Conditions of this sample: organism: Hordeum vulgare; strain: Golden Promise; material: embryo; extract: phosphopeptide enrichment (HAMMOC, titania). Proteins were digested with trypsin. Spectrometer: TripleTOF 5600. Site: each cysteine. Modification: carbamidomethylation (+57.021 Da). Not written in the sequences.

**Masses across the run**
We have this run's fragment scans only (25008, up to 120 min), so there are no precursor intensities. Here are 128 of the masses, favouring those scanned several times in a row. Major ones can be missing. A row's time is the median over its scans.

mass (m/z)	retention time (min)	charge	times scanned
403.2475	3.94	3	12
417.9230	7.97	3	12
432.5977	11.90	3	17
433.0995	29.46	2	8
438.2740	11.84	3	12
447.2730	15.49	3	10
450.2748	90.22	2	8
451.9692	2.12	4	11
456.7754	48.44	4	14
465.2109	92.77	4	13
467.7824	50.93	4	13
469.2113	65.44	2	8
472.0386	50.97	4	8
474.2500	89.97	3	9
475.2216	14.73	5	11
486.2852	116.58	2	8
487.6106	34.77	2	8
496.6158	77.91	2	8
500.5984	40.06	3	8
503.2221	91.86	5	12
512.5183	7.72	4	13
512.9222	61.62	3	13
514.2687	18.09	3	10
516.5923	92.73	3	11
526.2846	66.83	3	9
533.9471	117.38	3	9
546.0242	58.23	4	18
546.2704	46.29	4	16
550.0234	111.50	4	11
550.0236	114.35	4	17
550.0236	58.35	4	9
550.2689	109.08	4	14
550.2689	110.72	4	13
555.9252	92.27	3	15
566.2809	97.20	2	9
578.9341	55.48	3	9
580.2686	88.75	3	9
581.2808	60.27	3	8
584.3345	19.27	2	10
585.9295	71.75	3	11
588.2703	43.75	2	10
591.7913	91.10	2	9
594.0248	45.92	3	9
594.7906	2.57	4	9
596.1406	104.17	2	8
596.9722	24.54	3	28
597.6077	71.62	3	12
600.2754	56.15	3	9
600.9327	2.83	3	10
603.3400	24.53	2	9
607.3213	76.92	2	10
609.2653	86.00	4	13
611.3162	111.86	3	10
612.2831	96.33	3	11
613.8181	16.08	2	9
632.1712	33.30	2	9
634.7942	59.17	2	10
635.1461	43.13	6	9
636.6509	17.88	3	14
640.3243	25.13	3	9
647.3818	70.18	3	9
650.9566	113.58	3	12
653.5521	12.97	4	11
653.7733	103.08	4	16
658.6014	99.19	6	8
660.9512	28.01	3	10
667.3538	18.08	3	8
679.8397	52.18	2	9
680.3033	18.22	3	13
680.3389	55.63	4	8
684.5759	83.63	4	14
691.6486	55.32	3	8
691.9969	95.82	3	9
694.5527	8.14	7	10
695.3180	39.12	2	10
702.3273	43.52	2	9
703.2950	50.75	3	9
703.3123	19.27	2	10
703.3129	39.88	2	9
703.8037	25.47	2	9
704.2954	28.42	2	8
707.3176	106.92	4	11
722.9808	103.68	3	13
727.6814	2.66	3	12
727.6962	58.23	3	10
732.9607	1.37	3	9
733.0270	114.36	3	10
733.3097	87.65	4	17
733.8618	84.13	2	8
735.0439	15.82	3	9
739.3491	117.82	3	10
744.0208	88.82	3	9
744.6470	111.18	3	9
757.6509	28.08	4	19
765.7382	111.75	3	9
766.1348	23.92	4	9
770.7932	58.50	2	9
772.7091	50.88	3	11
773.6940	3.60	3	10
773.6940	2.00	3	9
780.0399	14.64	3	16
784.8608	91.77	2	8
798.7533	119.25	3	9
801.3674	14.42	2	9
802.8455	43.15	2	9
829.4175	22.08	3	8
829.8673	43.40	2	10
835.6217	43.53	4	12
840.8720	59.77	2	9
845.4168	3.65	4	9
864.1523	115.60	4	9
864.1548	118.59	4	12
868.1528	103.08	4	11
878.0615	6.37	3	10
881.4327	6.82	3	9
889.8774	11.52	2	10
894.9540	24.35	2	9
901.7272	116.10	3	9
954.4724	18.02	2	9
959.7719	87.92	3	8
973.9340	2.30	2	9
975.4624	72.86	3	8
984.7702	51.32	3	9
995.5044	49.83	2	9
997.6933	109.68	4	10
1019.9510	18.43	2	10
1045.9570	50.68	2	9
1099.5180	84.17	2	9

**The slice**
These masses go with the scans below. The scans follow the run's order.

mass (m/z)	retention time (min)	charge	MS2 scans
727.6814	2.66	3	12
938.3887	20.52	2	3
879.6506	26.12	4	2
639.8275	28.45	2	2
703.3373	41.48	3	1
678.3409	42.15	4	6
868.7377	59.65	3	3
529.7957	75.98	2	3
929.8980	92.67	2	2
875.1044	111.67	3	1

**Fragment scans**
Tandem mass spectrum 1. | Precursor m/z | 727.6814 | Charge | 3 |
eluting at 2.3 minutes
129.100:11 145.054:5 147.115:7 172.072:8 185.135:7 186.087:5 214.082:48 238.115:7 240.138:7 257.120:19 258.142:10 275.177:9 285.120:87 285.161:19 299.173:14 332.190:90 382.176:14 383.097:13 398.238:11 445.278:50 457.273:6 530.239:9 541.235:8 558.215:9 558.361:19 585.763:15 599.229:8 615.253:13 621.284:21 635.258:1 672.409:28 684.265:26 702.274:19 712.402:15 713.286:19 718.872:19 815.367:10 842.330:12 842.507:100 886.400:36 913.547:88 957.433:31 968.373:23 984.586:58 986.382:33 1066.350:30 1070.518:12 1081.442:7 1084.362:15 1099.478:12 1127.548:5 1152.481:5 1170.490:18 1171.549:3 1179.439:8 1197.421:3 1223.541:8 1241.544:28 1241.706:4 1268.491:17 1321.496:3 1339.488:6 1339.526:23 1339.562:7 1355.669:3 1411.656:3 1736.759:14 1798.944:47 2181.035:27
Interpretation: SGS[Phospho]APPSM[Oxidation]EGSLAALGNLIGQK (tentative) or S[Phospho]GSAPPSM[Oxidation]EGSLAALGNLIGQK (tentative)
Localization is not certain.
Matched peaks (first sequence):
m/z 842.507: y8
m/z 332.190: y3
m/z 913.547: y9
m/z 285.120: b4-98
m/z 984.586: y10
m/z 445.278: y4
m/z 214.082: b3-98
m/z 1798.944: y18
m/z 986.382: b11-98
m/z 1066.350: b11-18
m/z 672.409: y6
m/z 1241.544: b14-98
m/z 2181.035: precursor
m/z 1339.526: b14
m/z 558.361: y5
m/z 713.286: b8-98
m/z 1268.491: b13
m/z 1084.362: b11
m/z 712.402: y7-17
m/z 299.173: internal IGQ
m/z 382.176: b5-98
m/z 1736.759: b18
m/z 383.097: b4
m/z 1099.478: b12-98
m/z 842.330: b9-98
m/z 398.238: internal LGNL
m/z 258.142: y2-17
m/z 275.177: y2
m/z 1179.439: b12-18
m/z 172.072: internal GN
m/z 147.115: y1
m/z 457.273: y9^2
m/z 186.087: internal GQ
m/z 1411.656: b16-98

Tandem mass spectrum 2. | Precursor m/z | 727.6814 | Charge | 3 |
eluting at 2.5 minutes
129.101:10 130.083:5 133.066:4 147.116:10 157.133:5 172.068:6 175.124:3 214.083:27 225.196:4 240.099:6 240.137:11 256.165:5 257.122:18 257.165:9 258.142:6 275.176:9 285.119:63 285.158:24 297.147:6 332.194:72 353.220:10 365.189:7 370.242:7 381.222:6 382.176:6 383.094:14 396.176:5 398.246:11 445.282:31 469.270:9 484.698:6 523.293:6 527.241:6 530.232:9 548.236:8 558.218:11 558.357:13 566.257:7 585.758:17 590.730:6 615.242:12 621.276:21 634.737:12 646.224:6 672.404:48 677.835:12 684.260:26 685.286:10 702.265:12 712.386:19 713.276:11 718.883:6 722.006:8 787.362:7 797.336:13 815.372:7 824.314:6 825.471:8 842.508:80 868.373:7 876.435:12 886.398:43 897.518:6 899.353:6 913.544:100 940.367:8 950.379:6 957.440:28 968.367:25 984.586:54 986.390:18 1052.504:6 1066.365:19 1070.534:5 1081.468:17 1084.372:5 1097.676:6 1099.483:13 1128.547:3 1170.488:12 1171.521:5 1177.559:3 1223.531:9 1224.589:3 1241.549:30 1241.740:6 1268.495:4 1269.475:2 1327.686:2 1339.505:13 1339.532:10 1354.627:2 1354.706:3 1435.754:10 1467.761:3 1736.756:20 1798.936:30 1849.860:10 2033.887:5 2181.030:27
Interpretation: SGS[Phospho]APPSM[Oxidation]EGSLAALGNLIGQK (tentative) or S[Phospho]GSAPPSM[Oxidation]EGSLAALGNLIGQK (doubtful)
Localization is not certain.
Matched peaks (first sequence):
m/z 913.544: y9
m/z 842.508: y8
m/z 332.194: y3
m/z 285.119: b4-98
m/z 984.586: y10
m/z 672.404: y6
m/z 445.282: y4
m/z 1241.549: b14-98
m/z 1798.936: y18
m/z 2181.030: precursor
m/z 214.083: b3-98
m/z 285.158: internal LGN
m/z 1736.756: b18
m/z 1066.365: b11-18
m/z 712.386: y7-17
m/z 986.390: b11-98
m/z 383.094: b4
m/z 558.357: y5
m/z 1099.483: b12-98
m/z 1170.488: b13-98
m/z 1849.860: b19
m/z 129.101: y1-18
m/z 1339.532: b14
m/z 275.176: y2
m/z 722.006: precursor-17^3
m/z 825.471: y8-17
m/z 566.257: b7-98
m/z 258.142: y2-17
m/z 1097.676: y11
m/z 1241.740: y13
m/z 899.353: b10-98
m/z 382.176: b5-98
m/z 646.224: b7-18
m/z 256.165: internal LAA
m/z 1084.372: b11
m/z 1268.495: b13
m/z 1354.627: b15-98

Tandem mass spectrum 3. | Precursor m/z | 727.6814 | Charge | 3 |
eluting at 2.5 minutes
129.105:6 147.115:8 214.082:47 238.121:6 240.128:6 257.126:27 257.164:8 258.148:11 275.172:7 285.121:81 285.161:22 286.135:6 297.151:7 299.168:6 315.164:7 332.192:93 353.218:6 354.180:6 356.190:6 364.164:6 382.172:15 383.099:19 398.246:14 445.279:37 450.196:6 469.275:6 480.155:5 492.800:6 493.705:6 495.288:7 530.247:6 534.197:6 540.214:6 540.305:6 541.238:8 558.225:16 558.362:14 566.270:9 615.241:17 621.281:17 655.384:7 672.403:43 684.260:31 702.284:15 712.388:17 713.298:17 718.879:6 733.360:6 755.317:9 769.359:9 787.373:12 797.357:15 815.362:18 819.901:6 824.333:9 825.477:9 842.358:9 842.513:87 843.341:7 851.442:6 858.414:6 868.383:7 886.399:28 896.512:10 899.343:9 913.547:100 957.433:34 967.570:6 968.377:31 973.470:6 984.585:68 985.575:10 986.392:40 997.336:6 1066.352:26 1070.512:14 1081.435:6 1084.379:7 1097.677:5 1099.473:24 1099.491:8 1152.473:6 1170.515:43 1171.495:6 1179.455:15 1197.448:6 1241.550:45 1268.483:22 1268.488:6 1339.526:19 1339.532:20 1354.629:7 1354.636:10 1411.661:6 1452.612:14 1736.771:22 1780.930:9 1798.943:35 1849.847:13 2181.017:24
Interpretation: S[Phospho]GSAPPSM[Oxidation]EGSLAALGNLIGQK (tentative) or SGS[Phospho]APPSM[Oxidation]EGSLAALGNLIGQK (tentative)
Localization is not certain.
Matched peaks (first sequence):
m/z 913.547: y9
m/z 332.192: y3
m/z 842.513: y8
m/z 285.121: b4-98
m/z 984.585: y10
m/z 214.082: b3-98
m/z 1241.550: b14-98
m/z 1170.515: b13-98
m/z 672.403: y6
m/z 986.392: b11-98
m/z 445.279: y4
m/z 1798.943: y18
m/z 1066.352: b11-18
m/z 1099.473: b12-98
m/z 1736.771: b18
m/z 383.099: b4
m/z 1339.526: b14
m/z 713.298: b8-98
m/z 558.225: internal PPSM[Oxidation]E
m/z 382.172: b5-98
m/z 1179.455: b12-18
m/z 1452.612: b15
m/z 558.362: y5
m/z 1849.847: b19
m/z 258.148: y2-17
m/z 896.512: y9-17
m/z 825.477: y8-17
m/z 1780.930: y18-18
m/z 147.115: y1
m/z 257.164: y2-18
m/z 1354.629: b15-98
m/z 1084.379: b11
m/z 315.164: y3-17
m/z 655.384: y6-17
m/z 275.172: y2
m/z 1197.448: b12
m/z 851.442: y17^2
m/z 967.570: y10-17
m/z 1411.661: b16-98
m/z 492.800: y10^2
m/z 997.336: b10
m/z 1268.488: b13
m/z 1097.677: y11
m/z 480.155: b5

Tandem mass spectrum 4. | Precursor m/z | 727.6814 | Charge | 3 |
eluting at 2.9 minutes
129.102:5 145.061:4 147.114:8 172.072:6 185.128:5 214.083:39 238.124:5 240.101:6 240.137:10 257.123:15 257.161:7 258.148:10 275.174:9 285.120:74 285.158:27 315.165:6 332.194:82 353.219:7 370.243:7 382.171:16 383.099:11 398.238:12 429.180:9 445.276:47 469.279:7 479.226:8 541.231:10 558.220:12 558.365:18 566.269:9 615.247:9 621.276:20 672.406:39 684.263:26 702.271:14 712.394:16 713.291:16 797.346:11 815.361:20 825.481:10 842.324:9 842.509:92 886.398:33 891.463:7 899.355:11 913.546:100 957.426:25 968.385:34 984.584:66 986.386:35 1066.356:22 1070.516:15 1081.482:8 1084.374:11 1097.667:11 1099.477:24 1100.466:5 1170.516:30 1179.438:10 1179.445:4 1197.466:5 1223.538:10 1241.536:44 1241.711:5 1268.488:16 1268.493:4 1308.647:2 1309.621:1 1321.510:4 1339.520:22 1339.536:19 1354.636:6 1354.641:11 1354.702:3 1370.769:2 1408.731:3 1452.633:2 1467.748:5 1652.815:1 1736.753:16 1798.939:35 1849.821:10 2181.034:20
Interpretation: SGS[Phospho]APPSM[Oxidation]EGSLAALGNLIGQK (leaning) or S[Phospho]GSAPPSM[Oxidation]EGSLAALGNLIGQK (doubtful)
Localization is not certain.
Matched peaks (first sequence):
m/z 913.546: y9
m/z 842.509: y8
m/z 332.194: y3
m/z 285.120: b4-98
m/z 984.584: y10
m/z 445.276: y4
m/z 1241.536: b14-98
m/z 214.083: b3-98
m/z 672.406: y6
m/z 986.386: b11-98
m/z 1798.939: y18
m/z 1170.516: b13-98
m/z 285.158: internal LGN
m/z 1099.477: b12-98
m/z 1339.520: b14
m/z 1066.356: b11-18
m/z 2181.034: precursor
m/z 558.365: y5
m/z 382.171: b5-98
m/z 713.291: b8-98
m/z 1268.488: b13
m/z 1736.753: b18
m/z 712.394: y7-17
m/z 398.238: internal LGNL
m/z 383.099: b4
m/z 1097.667: y11
m/z 1084.374: b11
m/z 899.355: b10-98
m/z 258.148: y2-17
m/z 1849.821: b19
m/z 825.481: y8-17
m/z 1179.438: b12-18
m/z 842.324: b9-98
m/z 615.247: internal PPSM[Oxidation]EG
m/z 429.180: internal PPSM[Oxidation]
m/z 275.174: y2
m/z 147.114: y1
m/z 479.226: b6-98
m/z 891.463: y18-17^2
m/z 257.161: y2-18
m/z 315.165: y3-17
m/z 1354.636: b15-98
m/z 172.072: internal GN
m/z 1241.711: y13
m/z 1197.466: b12
m/z 129.102: y1-18
m/z 185.128: internal LA
m/z 145.061: b2
m/z 1321.510: b14-18
m/z 1370.769: y14
m/z 1452.633: b15

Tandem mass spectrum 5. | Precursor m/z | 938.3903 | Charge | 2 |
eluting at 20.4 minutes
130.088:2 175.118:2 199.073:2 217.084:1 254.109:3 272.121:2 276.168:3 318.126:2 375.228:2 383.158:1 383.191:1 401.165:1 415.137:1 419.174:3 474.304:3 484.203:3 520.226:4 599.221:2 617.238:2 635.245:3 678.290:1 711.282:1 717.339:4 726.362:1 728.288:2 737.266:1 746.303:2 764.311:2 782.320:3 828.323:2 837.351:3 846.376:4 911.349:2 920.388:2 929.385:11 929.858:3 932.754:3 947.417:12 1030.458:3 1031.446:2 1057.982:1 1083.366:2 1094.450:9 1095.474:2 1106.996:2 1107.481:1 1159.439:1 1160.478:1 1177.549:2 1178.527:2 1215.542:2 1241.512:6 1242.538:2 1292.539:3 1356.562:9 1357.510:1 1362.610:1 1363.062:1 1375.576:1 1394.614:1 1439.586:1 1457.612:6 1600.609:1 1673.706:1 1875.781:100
Interpretation: TTSETDFM[Oxidation]TEY[Phospho]VVTR (confident)
Matched peaks:
m/z 1875.781: precursor
m/z 947.417: y7
m/z 929.385: precursor-18^2
m/z 1094.450: y8
m/z 1356.562: y10
m/z 1241.512: y9
m/z 1457.612: y11
m/z 846.376: y6
m/z 717.339: y5
m/z 520.226: b5
m/z 1030.458: y8-64
m/z 837.351: y13^2
m/z 276.168: y2
m/z 635.245: b6
m/z 782.320: b7
m/z 419.174: b4
m/z 474.304: y4
m/z 929.858: precursor-17^2
m/z 764.311: b7-18
m/z 375.228: y3
m/z 272.121: b3-18
m/z 828.323: y13-18^2
m/z 617.238: b6-18
m/z 911.349: b8-18
m/z 175.118: y1
m/z 401.165: b4-18
m/z 1159.439: b10
m/z 1600.609: b13
m/z 1673.706: y13
m/z 1439.586: y11-18

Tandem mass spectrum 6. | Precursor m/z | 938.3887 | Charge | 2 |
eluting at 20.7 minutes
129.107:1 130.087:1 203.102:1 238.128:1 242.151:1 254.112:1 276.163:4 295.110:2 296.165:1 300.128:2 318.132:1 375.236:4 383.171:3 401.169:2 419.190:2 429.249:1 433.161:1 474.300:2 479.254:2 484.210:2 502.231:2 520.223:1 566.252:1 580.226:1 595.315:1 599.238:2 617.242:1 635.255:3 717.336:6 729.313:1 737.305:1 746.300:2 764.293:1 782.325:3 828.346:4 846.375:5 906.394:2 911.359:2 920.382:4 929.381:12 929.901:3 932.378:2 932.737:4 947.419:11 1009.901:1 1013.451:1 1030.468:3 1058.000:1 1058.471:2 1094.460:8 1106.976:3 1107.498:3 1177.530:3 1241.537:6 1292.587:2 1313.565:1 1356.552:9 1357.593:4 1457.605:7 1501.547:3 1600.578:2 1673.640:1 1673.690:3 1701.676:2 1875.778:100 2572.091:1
The same precursor as scan 5 and at about the same time. Recurring here: scan 5's y5, y6, y7, y8, y9, y10, y11 and y13.
Interpretation: TTSETDFM[Oxidation]TEY[Phospho]VVTR (confident)
Matched peaks:
m/z 1875.778: precursor
m/z 929.381: precursor-18^2
m/z 947.419: y7
m/z 1356.552: y10
m/z 1094.460: y8
m/z 1457.605: y11
m/z 717.336: y5
m/z 1241.537: y9
m/z 846.375: y6
m/z 828.346: y13-18^2
m/z 276.163: y2
m/z 375.236: y3
m/z 1177.530: y9-64
m/z 1030.468: y8-64
m/z 635.255: b6
m/z 1673.690: y13
m/z 782.325: b7
m/z 1501.547: b12
m/z 911.359: b8-18
m/z 401.169: b4-18
m/z 474.300: y4
m/z 906.394: precursor-64^2
m/z 1701.676: b14
m/z 318.132: internal TSE
m/z 729.313: y11^2
m/z 203.102: b2
m/z 617.242: b6-18
m/z 520.223: b5

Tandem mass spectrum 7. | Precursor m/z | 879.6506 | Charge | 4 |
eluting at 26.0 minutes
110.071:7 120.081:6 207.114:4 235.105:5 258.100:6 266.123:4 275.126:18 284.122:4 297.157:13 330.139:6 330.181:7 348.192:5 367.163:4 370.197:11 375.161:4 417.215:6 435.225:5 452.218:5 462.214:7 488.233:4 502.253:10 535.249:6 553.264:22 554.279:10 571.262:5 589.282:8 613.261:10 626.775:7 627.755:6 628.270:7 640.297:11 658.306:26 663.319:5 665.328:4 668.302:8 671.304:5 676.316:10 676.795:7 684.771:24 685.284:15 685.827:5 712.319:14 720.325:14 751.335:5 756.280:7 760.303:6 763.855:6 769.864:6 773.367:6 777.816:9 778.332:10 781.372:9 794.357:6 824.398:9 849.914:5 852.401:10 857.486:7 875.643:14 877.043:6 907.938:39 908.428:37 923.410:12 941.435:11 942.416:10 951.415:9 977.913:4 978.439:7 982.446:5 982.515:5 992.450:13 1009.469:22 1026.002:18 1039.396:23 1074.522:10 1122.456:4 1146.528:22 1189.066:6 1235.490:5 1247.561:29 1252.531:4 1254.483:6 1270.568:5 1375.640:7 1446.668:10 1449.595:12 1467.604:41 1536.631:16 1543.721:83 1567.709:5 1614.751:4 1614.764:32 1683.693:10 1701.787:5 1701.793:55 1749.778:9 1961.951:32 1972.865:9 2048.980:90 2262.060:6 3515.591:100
Interpretation: HHLGGSS[Phospho]PGETNNVSFLSAPAQTHQGGVDTNYR (fairly confident) or HHLGGSSPGET[Phospho]NNVSFLSAPAQTHQGGVDTNYR (doubtful)
Localization is not certain.
Matched peaks (first sequence):
m/z 3515.591: precursor
m/z 2048.980: y19
m/z 1543.721: y14
m/z 1701.793: y16
m/z 1467.604: b14
m/z 907.938: y17^2
m/z 1614.764: y15
m/z 1961.951: y18
m/z 1247.561: y11
m/z 658.306: b7-98
m/z 684.771: b13^2
m/z 1039.396: b10
m/z 553.264: y4
m/z 1146.528: y10
m/z 1009.469: y9
m/z 275.126: b2
m/z 1536.631: b15-18
m/z 297.157: internal PAQ
m/z 992.450: y9-17
m/z 1449.595: b14-18
m/z 370.197: b3-18
m/z 941.435: b10-98
m/z 942.416: b18-18^2
m/z 502.253: b5
m/z 1683.693: b16-18
m/z 1074.522: y20^2
m/z 1446.668: y13
m/z 613.261: internal PGETNN
m/z 777.816: b15^2
m/z 951.415: b18^2
m/z 1972.865: b19
m/z 824.398: y7
m/z 668.302: y5
m/z 589.282: b6
m/z 756.280: b7
m/z 1375.640: y12
m/z 110.071: Imm-H
m/z 330.181: internal SFL-18
m/z 1254.483: b12
m/z 2262.060: y21
m/z 330.139: internal TNN
m/z 120.081: Imm-F
m/z 627.755: b12^2
m/z 763.855: y14-17^2
m/z 435.225: internal SFLS
m/z 452.218: y3
m/z 348.192: internal SFL
m/z 663.319: internal PAQTHQ
m/z 1270.568: b13-98
m/z 977.913: b19-18^2
m/z 1122.456: b11-18
m/z 266.123: internal HQ
m/z 284.122: internal PGE

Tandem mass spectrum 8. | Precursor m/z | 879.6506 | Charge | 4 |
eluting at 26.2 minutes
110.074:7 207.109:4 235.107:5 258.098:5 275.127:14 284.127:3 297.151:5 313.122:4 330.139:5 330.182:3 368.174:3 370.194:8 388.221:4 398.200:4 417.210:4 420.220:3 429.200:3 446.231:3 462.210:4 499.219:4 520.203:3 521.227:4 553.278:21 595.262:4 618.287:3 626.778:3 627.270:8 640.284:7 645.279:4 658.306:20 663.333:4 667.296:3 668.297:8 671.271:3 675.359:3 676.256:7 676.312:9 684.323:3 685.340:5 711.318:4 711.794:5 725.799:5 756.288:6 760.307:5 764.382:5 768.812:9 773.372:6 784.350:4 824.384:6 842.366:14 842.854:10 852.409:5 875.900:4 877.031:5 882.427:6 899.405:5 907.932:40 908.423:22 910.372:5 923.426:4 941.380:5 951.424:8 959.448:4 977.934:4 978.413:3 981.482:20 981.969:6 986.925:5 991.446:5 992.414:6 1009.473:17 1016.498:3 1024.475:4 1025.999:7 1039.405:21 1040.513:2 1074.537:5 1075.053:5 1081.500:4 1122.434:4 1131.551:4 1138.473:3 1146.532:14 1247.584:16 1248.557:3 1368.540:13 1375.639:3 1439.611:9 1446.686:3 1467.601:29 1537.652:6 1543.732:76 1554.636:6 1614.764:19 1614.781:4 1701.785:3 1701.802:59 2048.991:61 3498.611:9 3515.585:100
Same precursor as scan 7 and at about the same time. Recurring here: scan 7's y12, y13, y14, y15, y16, y17^2, y19 and y20^2.
Interpretation: HHLGGSS[Phospho]PGETNNVSFLSAPAQTHQGGVDTNYR (leaning) or HHLGGS[Phospho]SPGETNNVSFLSAPAQTHQGGVDTNYR (doubtful)
Localization is not certain.
Matched peaks (first sequence):
m/z 3515.585: precursor
m/z 1543.732: y14
m/z 2048.991: y19
m/z 1701.802: y16
m/z 907.932: y17^2
m/z 1467.601: b14
m/z 553.278: y4
m/z 1039.405: b10
m/z 658.306: b7-98
m/z 981.482: y18^2
m/z 1614.764: y15
m/z 1009.473: y9
m/z 1247.584: y11
m/z 275.127: b2
m/z 842.366: b16-18^2
m/z 1146.532: y10
m/z 1368.540: b13
m/z 842.854: b16-17^2
m/z 1439.611: a14
m/z 768.812: b15-18^2
m/z 668.297: y5
m/z 370.194: b3-18
m/z 951.424: b18^2
m/z 676.256: b13-17^2
m/z 110.074: Imm-H
m/z 756.288: b7
m/z 1554.636: b15
m/z 824.384: y7
m/z 235.107: internal SF
m/z 1074.537: y20^2
m/z 910.372: b9
m/z 986.925: b19^2
m/z 991.446: y9-18
m/z 725.799: b14-17^2
m/z 1024.475: y29^3
m/z 499.219: internal PGETN
m/z 1131.551: y21^2
m/z 977.934: b19-18^2
m/z 1122.434: b11-18
m/z 978.413: b19-17^2
m/z 1016.498: y19-17^2
m/z 284.127: internal PGE
m/z 1375.639: y12
m/z 520.203: b10^2
m/z 1446.686: y13

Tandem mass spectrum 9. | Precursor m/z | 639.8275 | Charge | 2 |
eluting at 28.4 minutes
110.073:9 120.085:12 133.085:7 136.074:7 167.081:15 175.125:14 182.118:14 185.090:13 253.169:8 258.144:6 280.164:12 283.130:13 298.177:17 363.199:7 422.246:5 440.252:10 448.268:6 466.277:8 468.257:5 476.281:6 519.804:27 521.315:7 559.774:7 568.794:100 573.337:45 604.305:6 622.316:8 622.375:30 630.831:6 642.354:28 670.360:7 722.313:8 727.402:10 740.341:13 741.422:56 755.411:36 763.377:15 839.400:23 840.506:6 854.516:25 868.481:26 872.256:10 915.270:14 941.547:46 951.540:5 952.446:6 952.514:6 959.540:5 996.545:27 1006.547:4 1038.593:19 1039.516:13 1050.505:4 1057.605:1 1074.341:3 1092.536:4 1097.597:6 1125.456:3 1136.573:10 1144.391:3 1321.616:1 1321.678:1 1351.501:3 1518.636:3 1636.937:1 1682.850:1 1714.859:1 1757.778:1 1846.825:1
Interpretation: AAPSIVS[Phospho]PLSTR (confident)
Matched peaks:
m/z 568.794: y10^2
m/z 741.422: y7-98
m/z 941.547: y9-98
m/z 573.337: y5
m/z 642.354: y6-98
m/z 519.804: y10-98^2
m/z 854.516: y8-98
m/z 839.400: y7
m/z 1038.593: y10-98
m/z 298.177: internal PSI
m/z 1039.516: y9
m/z 740.341: y6
m/z 280.164: internal PSI-18
m/z 1136.573: y10
m/z 440.252: b5
m/z 722.313: y6-18
m/z 521.315: b6-18
m/z 363.199: y3
m/z 559.774: y10-18^2
m/z 476.281: y4
m/z 604.305: y11^2
m/z 630.831: precursor-18^2
m/z 422.246: b5-18
m/z 1006.547: b11-98

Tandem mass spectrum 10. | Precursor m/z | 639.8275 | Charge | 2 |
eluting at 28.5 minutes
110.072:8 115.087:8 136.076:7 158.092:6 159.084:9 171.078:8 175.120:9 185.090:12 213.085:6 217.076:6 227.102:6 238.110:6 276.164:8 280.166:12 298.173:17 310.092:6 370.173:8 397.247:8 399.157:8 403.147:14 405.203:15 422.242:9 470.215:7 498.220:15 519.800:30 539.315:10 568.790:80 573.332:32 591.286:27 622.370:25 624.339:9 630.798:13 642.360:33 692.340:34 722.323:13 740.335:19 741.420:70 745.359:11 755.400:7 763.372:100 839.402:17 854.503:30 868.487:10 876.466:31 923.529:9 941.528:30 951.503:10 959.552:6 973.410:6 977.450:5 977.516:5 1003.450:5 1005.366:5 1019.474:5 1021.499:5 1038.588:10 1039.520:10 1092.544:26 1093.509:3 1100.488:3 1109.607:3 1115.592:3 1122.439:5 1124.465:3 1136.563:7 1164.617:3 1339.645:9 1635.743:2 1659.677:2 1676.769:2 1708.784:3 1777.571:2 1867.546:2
Same precursor as scan 9 and at about the same time. Shared peaks include that scan's y5, y6, y7, y9, y10 and y10^2.
Interpretation: AAPSIVS[Phospho]PLSTR (confident)
Matched peaks:
m/z 568.790: y10^2
m/z 741.420: y7-98
m/z 642.360: y6-98
m/z 573.332: y5
m/z 941.528: y9-98
m/z 854.503: y8-98
m/z 519.800: y10-98^2
m/z 740.335: y6
m/z 839.402: y7
m/z 298.173: internal PSI
m/z 722.323: y6-18
m/z 185.090: internal PS
m/z 280.166: internal PSI-18
m/z 1038.588: y10-98
m/z 539.315: b6
m/z 1039.520: y9
m/z 422.242: b5-18
m/z 175.120: y1
m/z 397.247: internal PSIV
m/z 115.087: a2
m/z 276.164: y2
m/z 1136.563: y10
m/z 158.092: y1-17
m/z 1021.499: y9-18

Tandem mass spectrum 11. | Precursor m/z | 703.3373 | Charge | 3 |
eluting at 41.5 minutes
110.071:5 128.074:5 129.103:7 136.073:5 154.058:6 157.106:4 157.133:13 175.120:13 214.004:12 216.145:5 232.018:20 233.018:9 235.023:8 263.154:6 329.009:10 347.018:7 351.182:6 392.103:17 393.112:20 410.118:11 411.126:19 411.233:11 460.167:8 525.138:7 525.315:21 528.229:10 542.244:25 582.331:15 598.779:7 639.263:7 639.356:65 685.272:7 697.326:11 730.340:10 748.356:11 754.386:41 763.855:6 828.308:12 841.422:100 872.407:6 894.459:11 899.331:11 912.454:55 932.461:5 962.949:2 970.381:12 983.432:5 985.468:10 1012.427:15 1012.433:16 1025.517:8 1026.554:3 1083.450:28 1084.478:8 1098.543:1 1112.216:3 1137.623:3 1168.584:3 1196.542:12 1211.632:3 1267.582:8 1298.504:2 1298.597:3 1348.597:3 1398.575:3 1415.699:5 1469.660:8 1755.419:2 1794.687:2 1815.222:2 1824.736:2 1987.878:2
Interpretation: LAGAGRS[Phospho]GFDALASDGGPGPVR (fairly confident)
Matched peaks:
m/z 841.422: y9
m/z 639.356: y7
m/z 912.454: y10
m/z 754.386: y8
m/z 1083.450: b11
m/z 542.244: b11^2
m/z 525.315: y5
m/z 1012.427: b10
m/z 582.331: y6
m/z 175.120: y1
m/z 157.133: a2
m/z 1196.542: b12
m/z 411.233: y4-17
m/z 697.326: precursor-18^3
m/z 894.459: y10-18
m/z 985.468: b11-98
m/z 1025.517: y11
m/z 1267.582: b13
m/z 1469.660: b15
m/z 598.779: b12^2
m/z 1415.699: y15

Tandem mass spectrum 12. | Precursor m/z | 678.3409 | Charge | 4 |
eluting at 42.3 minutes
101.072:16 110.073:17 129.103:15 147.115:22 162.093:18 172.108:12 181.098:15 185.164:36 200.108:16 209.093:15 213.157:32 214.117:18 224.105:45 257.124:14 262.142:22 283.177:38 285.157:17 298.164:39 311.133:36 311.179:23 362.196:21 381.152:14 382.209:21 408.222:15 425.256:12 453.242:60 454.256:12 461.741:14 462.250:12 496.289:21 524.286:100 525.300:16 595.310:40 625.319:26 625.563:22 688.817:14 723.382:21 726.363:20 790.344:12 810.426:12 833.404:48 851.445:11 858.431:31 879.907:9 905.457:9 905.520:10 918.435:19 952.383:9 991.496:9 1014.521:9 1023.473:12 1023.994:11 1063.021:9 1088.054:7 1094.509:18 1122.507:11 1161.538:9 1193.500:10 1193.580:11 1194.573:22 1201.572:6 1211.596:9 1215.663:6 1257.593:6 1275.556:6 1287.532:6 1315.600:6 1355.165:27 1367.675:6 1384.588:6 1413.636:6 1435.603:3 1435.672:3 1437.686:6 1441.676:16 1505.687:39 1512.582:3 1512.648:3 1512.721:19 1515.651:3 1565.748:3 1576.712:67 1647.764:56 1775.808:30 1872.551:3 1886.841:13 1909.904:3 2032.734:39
Interpretation: VIPGGVAAAAQQAAETNM[Oxidation]RPGLAEEDK (confident)
Matched peaks:
m/z 1576.712: y14
m/z 453.242: internal PGGVAA
m/z 1647.764: y15
m/z 833.404: y25^3
m/z 1505.687: y13
m/z 185.164: a2
m/z 213.157: b2
m/z 858.431: y8
m/z 1775.808: y16
m/z 311.179: internal RPG
m/z 147.115: y1
m/z 262.142: y2
m/z 382.209: internal PGGVA
m/z 918.435: b19-17^2
m/z 1512.721: y14-64
m/z 214.117: internal GGV
m/z 1094.509: y21^2
m/z 285.157: internal GGVA
m/z 1441.676: y13-64
m/z 129.103: y1-18
m/z 688.817: y12^2
m/z 1886.841: y17-17
m/z 1023.473: y19^2
m/z 879.907: y16-17^2
m/z 1014.521: y9
m/z 1161.538: y10
m/z 1211.596: y11-64
m/z 1257.593: y11-18

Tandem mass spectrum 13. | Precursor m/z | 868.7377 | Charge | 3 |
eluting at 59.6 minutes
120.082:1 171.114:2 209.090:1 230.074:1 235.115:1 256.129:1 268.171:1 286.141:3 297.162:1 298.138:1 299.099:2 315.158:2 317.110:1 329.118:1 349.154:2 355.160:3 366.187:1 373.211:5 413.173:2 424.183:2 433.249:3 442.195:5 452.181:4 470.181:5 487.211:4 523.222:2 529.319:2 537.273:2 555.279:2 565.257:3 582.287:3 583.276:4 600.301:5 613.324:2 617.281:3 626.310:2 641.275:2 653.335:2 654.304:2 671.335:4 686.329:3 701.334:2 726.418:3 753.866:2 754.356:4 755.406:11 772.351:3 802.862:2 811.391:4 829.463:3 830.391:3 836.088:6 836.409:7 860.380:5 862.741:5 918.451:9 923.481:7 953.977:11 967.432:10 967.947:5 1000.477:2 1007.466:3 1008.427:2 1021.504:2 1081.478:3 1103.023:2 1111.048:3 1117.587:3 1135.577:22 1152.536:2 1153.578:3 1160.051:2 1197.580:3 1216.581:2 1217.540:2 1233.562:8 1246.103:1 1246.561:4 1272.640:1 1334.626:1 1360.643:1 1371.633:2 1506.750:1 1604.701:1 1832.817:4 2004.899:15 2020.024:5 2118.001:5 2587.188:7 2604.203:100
Interpretation: LGDNSLATLDFSHPDVS[Phospho]PERPEK (confident)
Matched peaks:
m/z 2604.203: precursor
m/z 1135.577: y10-98
m/z 2004.899: y17
m/z 755.406: y6
m/z 953.977: y17-98^2
m/z 967.432: y16^2
m/z 918.451: y16-98^2
m/z 1233.562: y10
m/z 923.481: y8-98
m/z 836.088: precursor-98^3
m/z 470.181: b5-17
m/z 2020.024: y18-98
m/z 862.741: precursor-18^3
m/z 860.380: y14^2
m/z 373.211: y3
m/z 2118.001: y18
m/z 600.301: b6
m/z 1832.817: y15
m/z 671.335: b7
m/z 487.211: b5
m/z 583.276: b6-17
m/z 811.391: y14-98^2
m/z 582.287: b6-18
m/z 1111.048: y20-98^2
m/z 617.281: y10^2
m/z 686.329: b13^2
m/z 286.141: b3
m/z 1160.051: y20^2
m/z 1000.477: b10
m/z 1103.023: y19^2
m/z 171.114: b2
m/z 529.319: y4
m/z 1216.581: b12-18
m/z 1217.540: y21^2
m/z 802.862: y13^2
m/z 299.099: internal DNS-18
m/z 653.335: b7-18
m/z 654.304: b7-17
m/z 753.866: y13-98^2
m/z 1371.633: b13
m/z 120.082: Imm-F
m/z 317.110: internal DNS
m/z 1272.640: y11-98
m/z 1604.701: y13
m/z 1506.750: y13-98

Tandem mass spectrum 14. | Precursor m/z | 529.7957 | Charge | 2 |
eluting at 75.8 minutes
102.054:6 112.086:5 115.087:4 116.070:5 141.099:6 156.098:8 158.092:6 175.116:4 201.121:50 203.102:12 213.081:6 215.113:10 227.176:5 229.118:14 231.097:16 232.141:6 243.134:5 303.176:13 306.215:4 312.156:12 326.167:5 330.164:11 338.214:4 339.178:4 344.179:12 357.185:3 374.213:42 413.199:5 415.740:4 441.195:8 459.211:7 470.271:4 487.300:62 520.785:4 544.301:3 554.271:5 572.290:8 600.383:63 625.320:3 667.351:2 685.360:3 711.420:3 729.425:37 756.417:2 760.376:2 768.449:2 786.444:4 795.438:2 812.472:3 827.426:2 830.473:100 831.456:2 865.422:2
Interpretation: DITELLAAGR (confident)
Matched peaks:
m/z 830.473: y8
m/z 600.383: y6
m/z 487.300: y5
m/z 201.121: a2
m/z 374.213: y4
m/z 729.425: y7
m/z 231.097: internal TE
m/z 229.118: b2
m/z 303.176: y3
m/z 312.156: b3-18
m/z 203.102: internal TE-28
m/z 344.179: internal ITE
m/z 330.164: b3
m/z 215.113: y2-17
m/z 441.195: b4-18
m/z 572.290: b5
m/z 459.211: b4
m/z 158.092: y1-17
m/z 102.054: Imm-E
m/z 232.141: y2
m/z 112.086: Imm-R-17
m/z 243.134: internal EL
m/z 227.176: internal LL
m/z 415.740: y8^2
m/z 175.116: y1
m/z 470.271: y5-17
m/z 520.785: precursor-18^2
m/z 357.185: y4-17
m/z 711.420: y7-18
m/z 812.472: y8-18
m/z 544.301: a5
m/z 756.417: b7

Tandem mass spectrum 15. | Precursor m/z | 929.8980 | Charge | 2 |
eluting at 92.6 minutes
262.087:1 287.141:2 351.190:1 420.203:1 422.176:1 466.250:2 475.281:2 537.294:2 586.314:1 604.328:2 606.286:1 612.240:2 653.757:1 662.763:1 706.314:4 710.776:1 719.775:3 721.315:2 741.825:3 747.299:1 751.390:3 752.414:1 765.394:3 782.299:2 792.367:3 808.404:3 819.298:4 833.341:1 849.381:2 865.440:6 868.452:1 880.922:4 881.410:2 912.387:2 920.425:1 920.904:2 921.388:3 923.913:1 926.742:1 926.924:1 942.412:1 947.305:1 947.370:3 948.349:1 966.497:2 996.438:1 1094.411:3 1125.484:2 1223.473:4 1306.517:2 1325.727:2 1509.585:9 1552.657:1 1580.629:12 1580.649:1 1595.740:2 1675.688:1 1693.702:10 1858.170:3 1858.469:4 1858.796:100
Interpretation: GHRS[Phospho]WDQFETNAALF (confident)
Matched peaks:
m/z 1858.796: precursor
m/z 1580.629: b13
m/z 1693.702: b14
m/z 1509.585: b12
m/z 880.922: precursor-98^2
m/z 819.298: b6
m/z 1223.473: b9
m/z 706.314: b12-98^2
m/z 741.825: b13-98^2
m/z 921.388: precursor-17^2
m/z 947.370: b7
m/z 719.775: b11^2
m/z 1094.411: b8
m/z 782.299: b13-17^2
m/z 1125.484: b9-98
m/z 920.904: precursor-18^2
m/z 1595.740: b14-98
m/z 721.315: b6-98
m/z 849.381: b7-98
m/z 1306.517: b10-18
m/z 612.240: b9^2
m/z 653.757: b10-18^2
m/z 606.286: b5-98
m/z 1675.688: b14-18
m/z 996.438: b8-98
m/z 662.763: b10^2
m/z 351.190: b3
m/z 710.776: b11-18^2
m/z 420.203: b4-98

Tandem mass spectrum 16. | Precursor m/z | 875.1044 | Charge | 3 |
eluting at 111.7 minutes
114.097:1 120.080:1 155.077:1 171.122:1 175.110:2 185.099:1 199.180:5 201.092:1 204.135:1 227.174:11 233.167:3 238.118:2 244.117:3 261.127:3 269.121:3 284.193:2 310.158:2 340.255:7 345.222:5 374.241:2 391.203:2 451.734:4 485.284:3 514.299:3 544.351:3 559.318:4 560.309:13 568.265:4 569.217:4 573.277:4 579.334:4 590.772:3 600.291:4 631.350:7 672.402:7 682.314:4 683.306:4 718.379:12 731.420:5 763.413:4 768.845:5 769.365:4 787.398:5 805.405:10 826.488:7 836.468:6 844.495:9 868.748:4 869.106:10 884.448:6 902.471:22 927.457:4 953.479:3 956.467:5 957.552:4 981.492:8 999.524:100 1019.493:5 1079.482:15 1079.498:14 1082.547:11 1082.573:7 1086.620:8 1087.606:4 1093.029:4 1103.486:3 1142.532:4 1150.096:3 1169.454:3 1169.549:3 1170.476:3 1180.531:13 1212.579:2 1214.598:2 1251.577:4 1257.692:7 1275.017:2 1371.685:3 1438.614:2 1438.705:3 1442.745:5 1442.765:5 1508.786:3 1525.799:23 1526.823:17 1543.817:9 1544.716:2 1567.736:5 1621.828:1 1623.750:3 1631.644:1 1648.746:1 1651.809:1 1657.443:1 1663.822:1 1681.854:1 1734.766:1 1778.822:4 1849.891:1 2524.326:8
Interpretation: LILFGGATALEGNNAT[Phospho]PPSSAGSAGIR with an M+1 precursor (fairly confident)
Matched peaks:
m/z 999.524: y11
m/z 1525.799: b16-98
m/z 902.471: y10
m/z 560.309: y6
m/z 1180.531: y12
m/z 718.379: y8
m/z 1082.547: y12-98
m/z 227.174: b2
m/z 805.405: y9
m/z 869.106: precursor-17^3
m/z 844.495: b9
m/z 1086.620: b11
m/z 981.492: y11-18
m/z 340.255: b3
m/z 672.402: b7
m/z 1257.692: b13
m/z 631.350: y7
m/z 826.488: b9-18
m/z 884.448: y10-18
m/z 345.222: y3
m/z 768.845: y16^2
m/z 1442.765: b15
m/z 199.180: a2
m/z 787.398: y9-18
m/z 1019.493: y23-98^2
m/z 1567.736: y17-98
m/z 868.748: precursor-18^3
m/z 1251.577: y13
m/z 451.734: y10^2
m/z 1778.822: y18
m/z 683.306: y14^2
m/z 1093.029: y24-98^2
m/z 1623.750: b16
m/z 590.772: y12^2
m/z 544.351: b5
m/z 485.284: y5-18
m/z 1438.705: y16-98
m/z 374.241: internal ILF
m/z 120.080: Imm-F

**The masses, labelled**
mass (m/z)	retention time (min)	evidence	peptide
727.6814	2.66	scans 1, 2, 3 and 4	SGS[Phospho]APPSM[Oxidation]EGSLAALGNLIGQK (site uncertain)
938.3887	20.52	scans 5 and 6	TTSETDFM[Oxidation]TEY[Phospho]VVTR
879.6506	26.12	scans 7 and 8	HHLGGSS[Phospho]PGETNNVSFLSAPAQTHQGGVDTNYR (site uncertain)
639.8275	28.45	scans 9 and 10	AAPSIVS[Phospho]PLSTR
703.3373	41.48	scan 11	LAGAGRS[Phospho]GFDALASDGGPGPVR
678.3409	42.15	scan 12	VIPGGVAAAAQQAAETNM[Oxidation]RPGLAEEDK
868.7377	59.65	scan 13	LGDNSLATLDFSHPDVS[Phospho]PERPEK
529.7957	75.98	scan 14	DITELLAAGR
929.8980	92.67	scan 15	GHRS[Phospho]WDQFETNAALF
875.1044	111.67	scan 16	LILFGGATALEGNNAT[Phospho]PPSSAGSAGIR with an M+1 precursor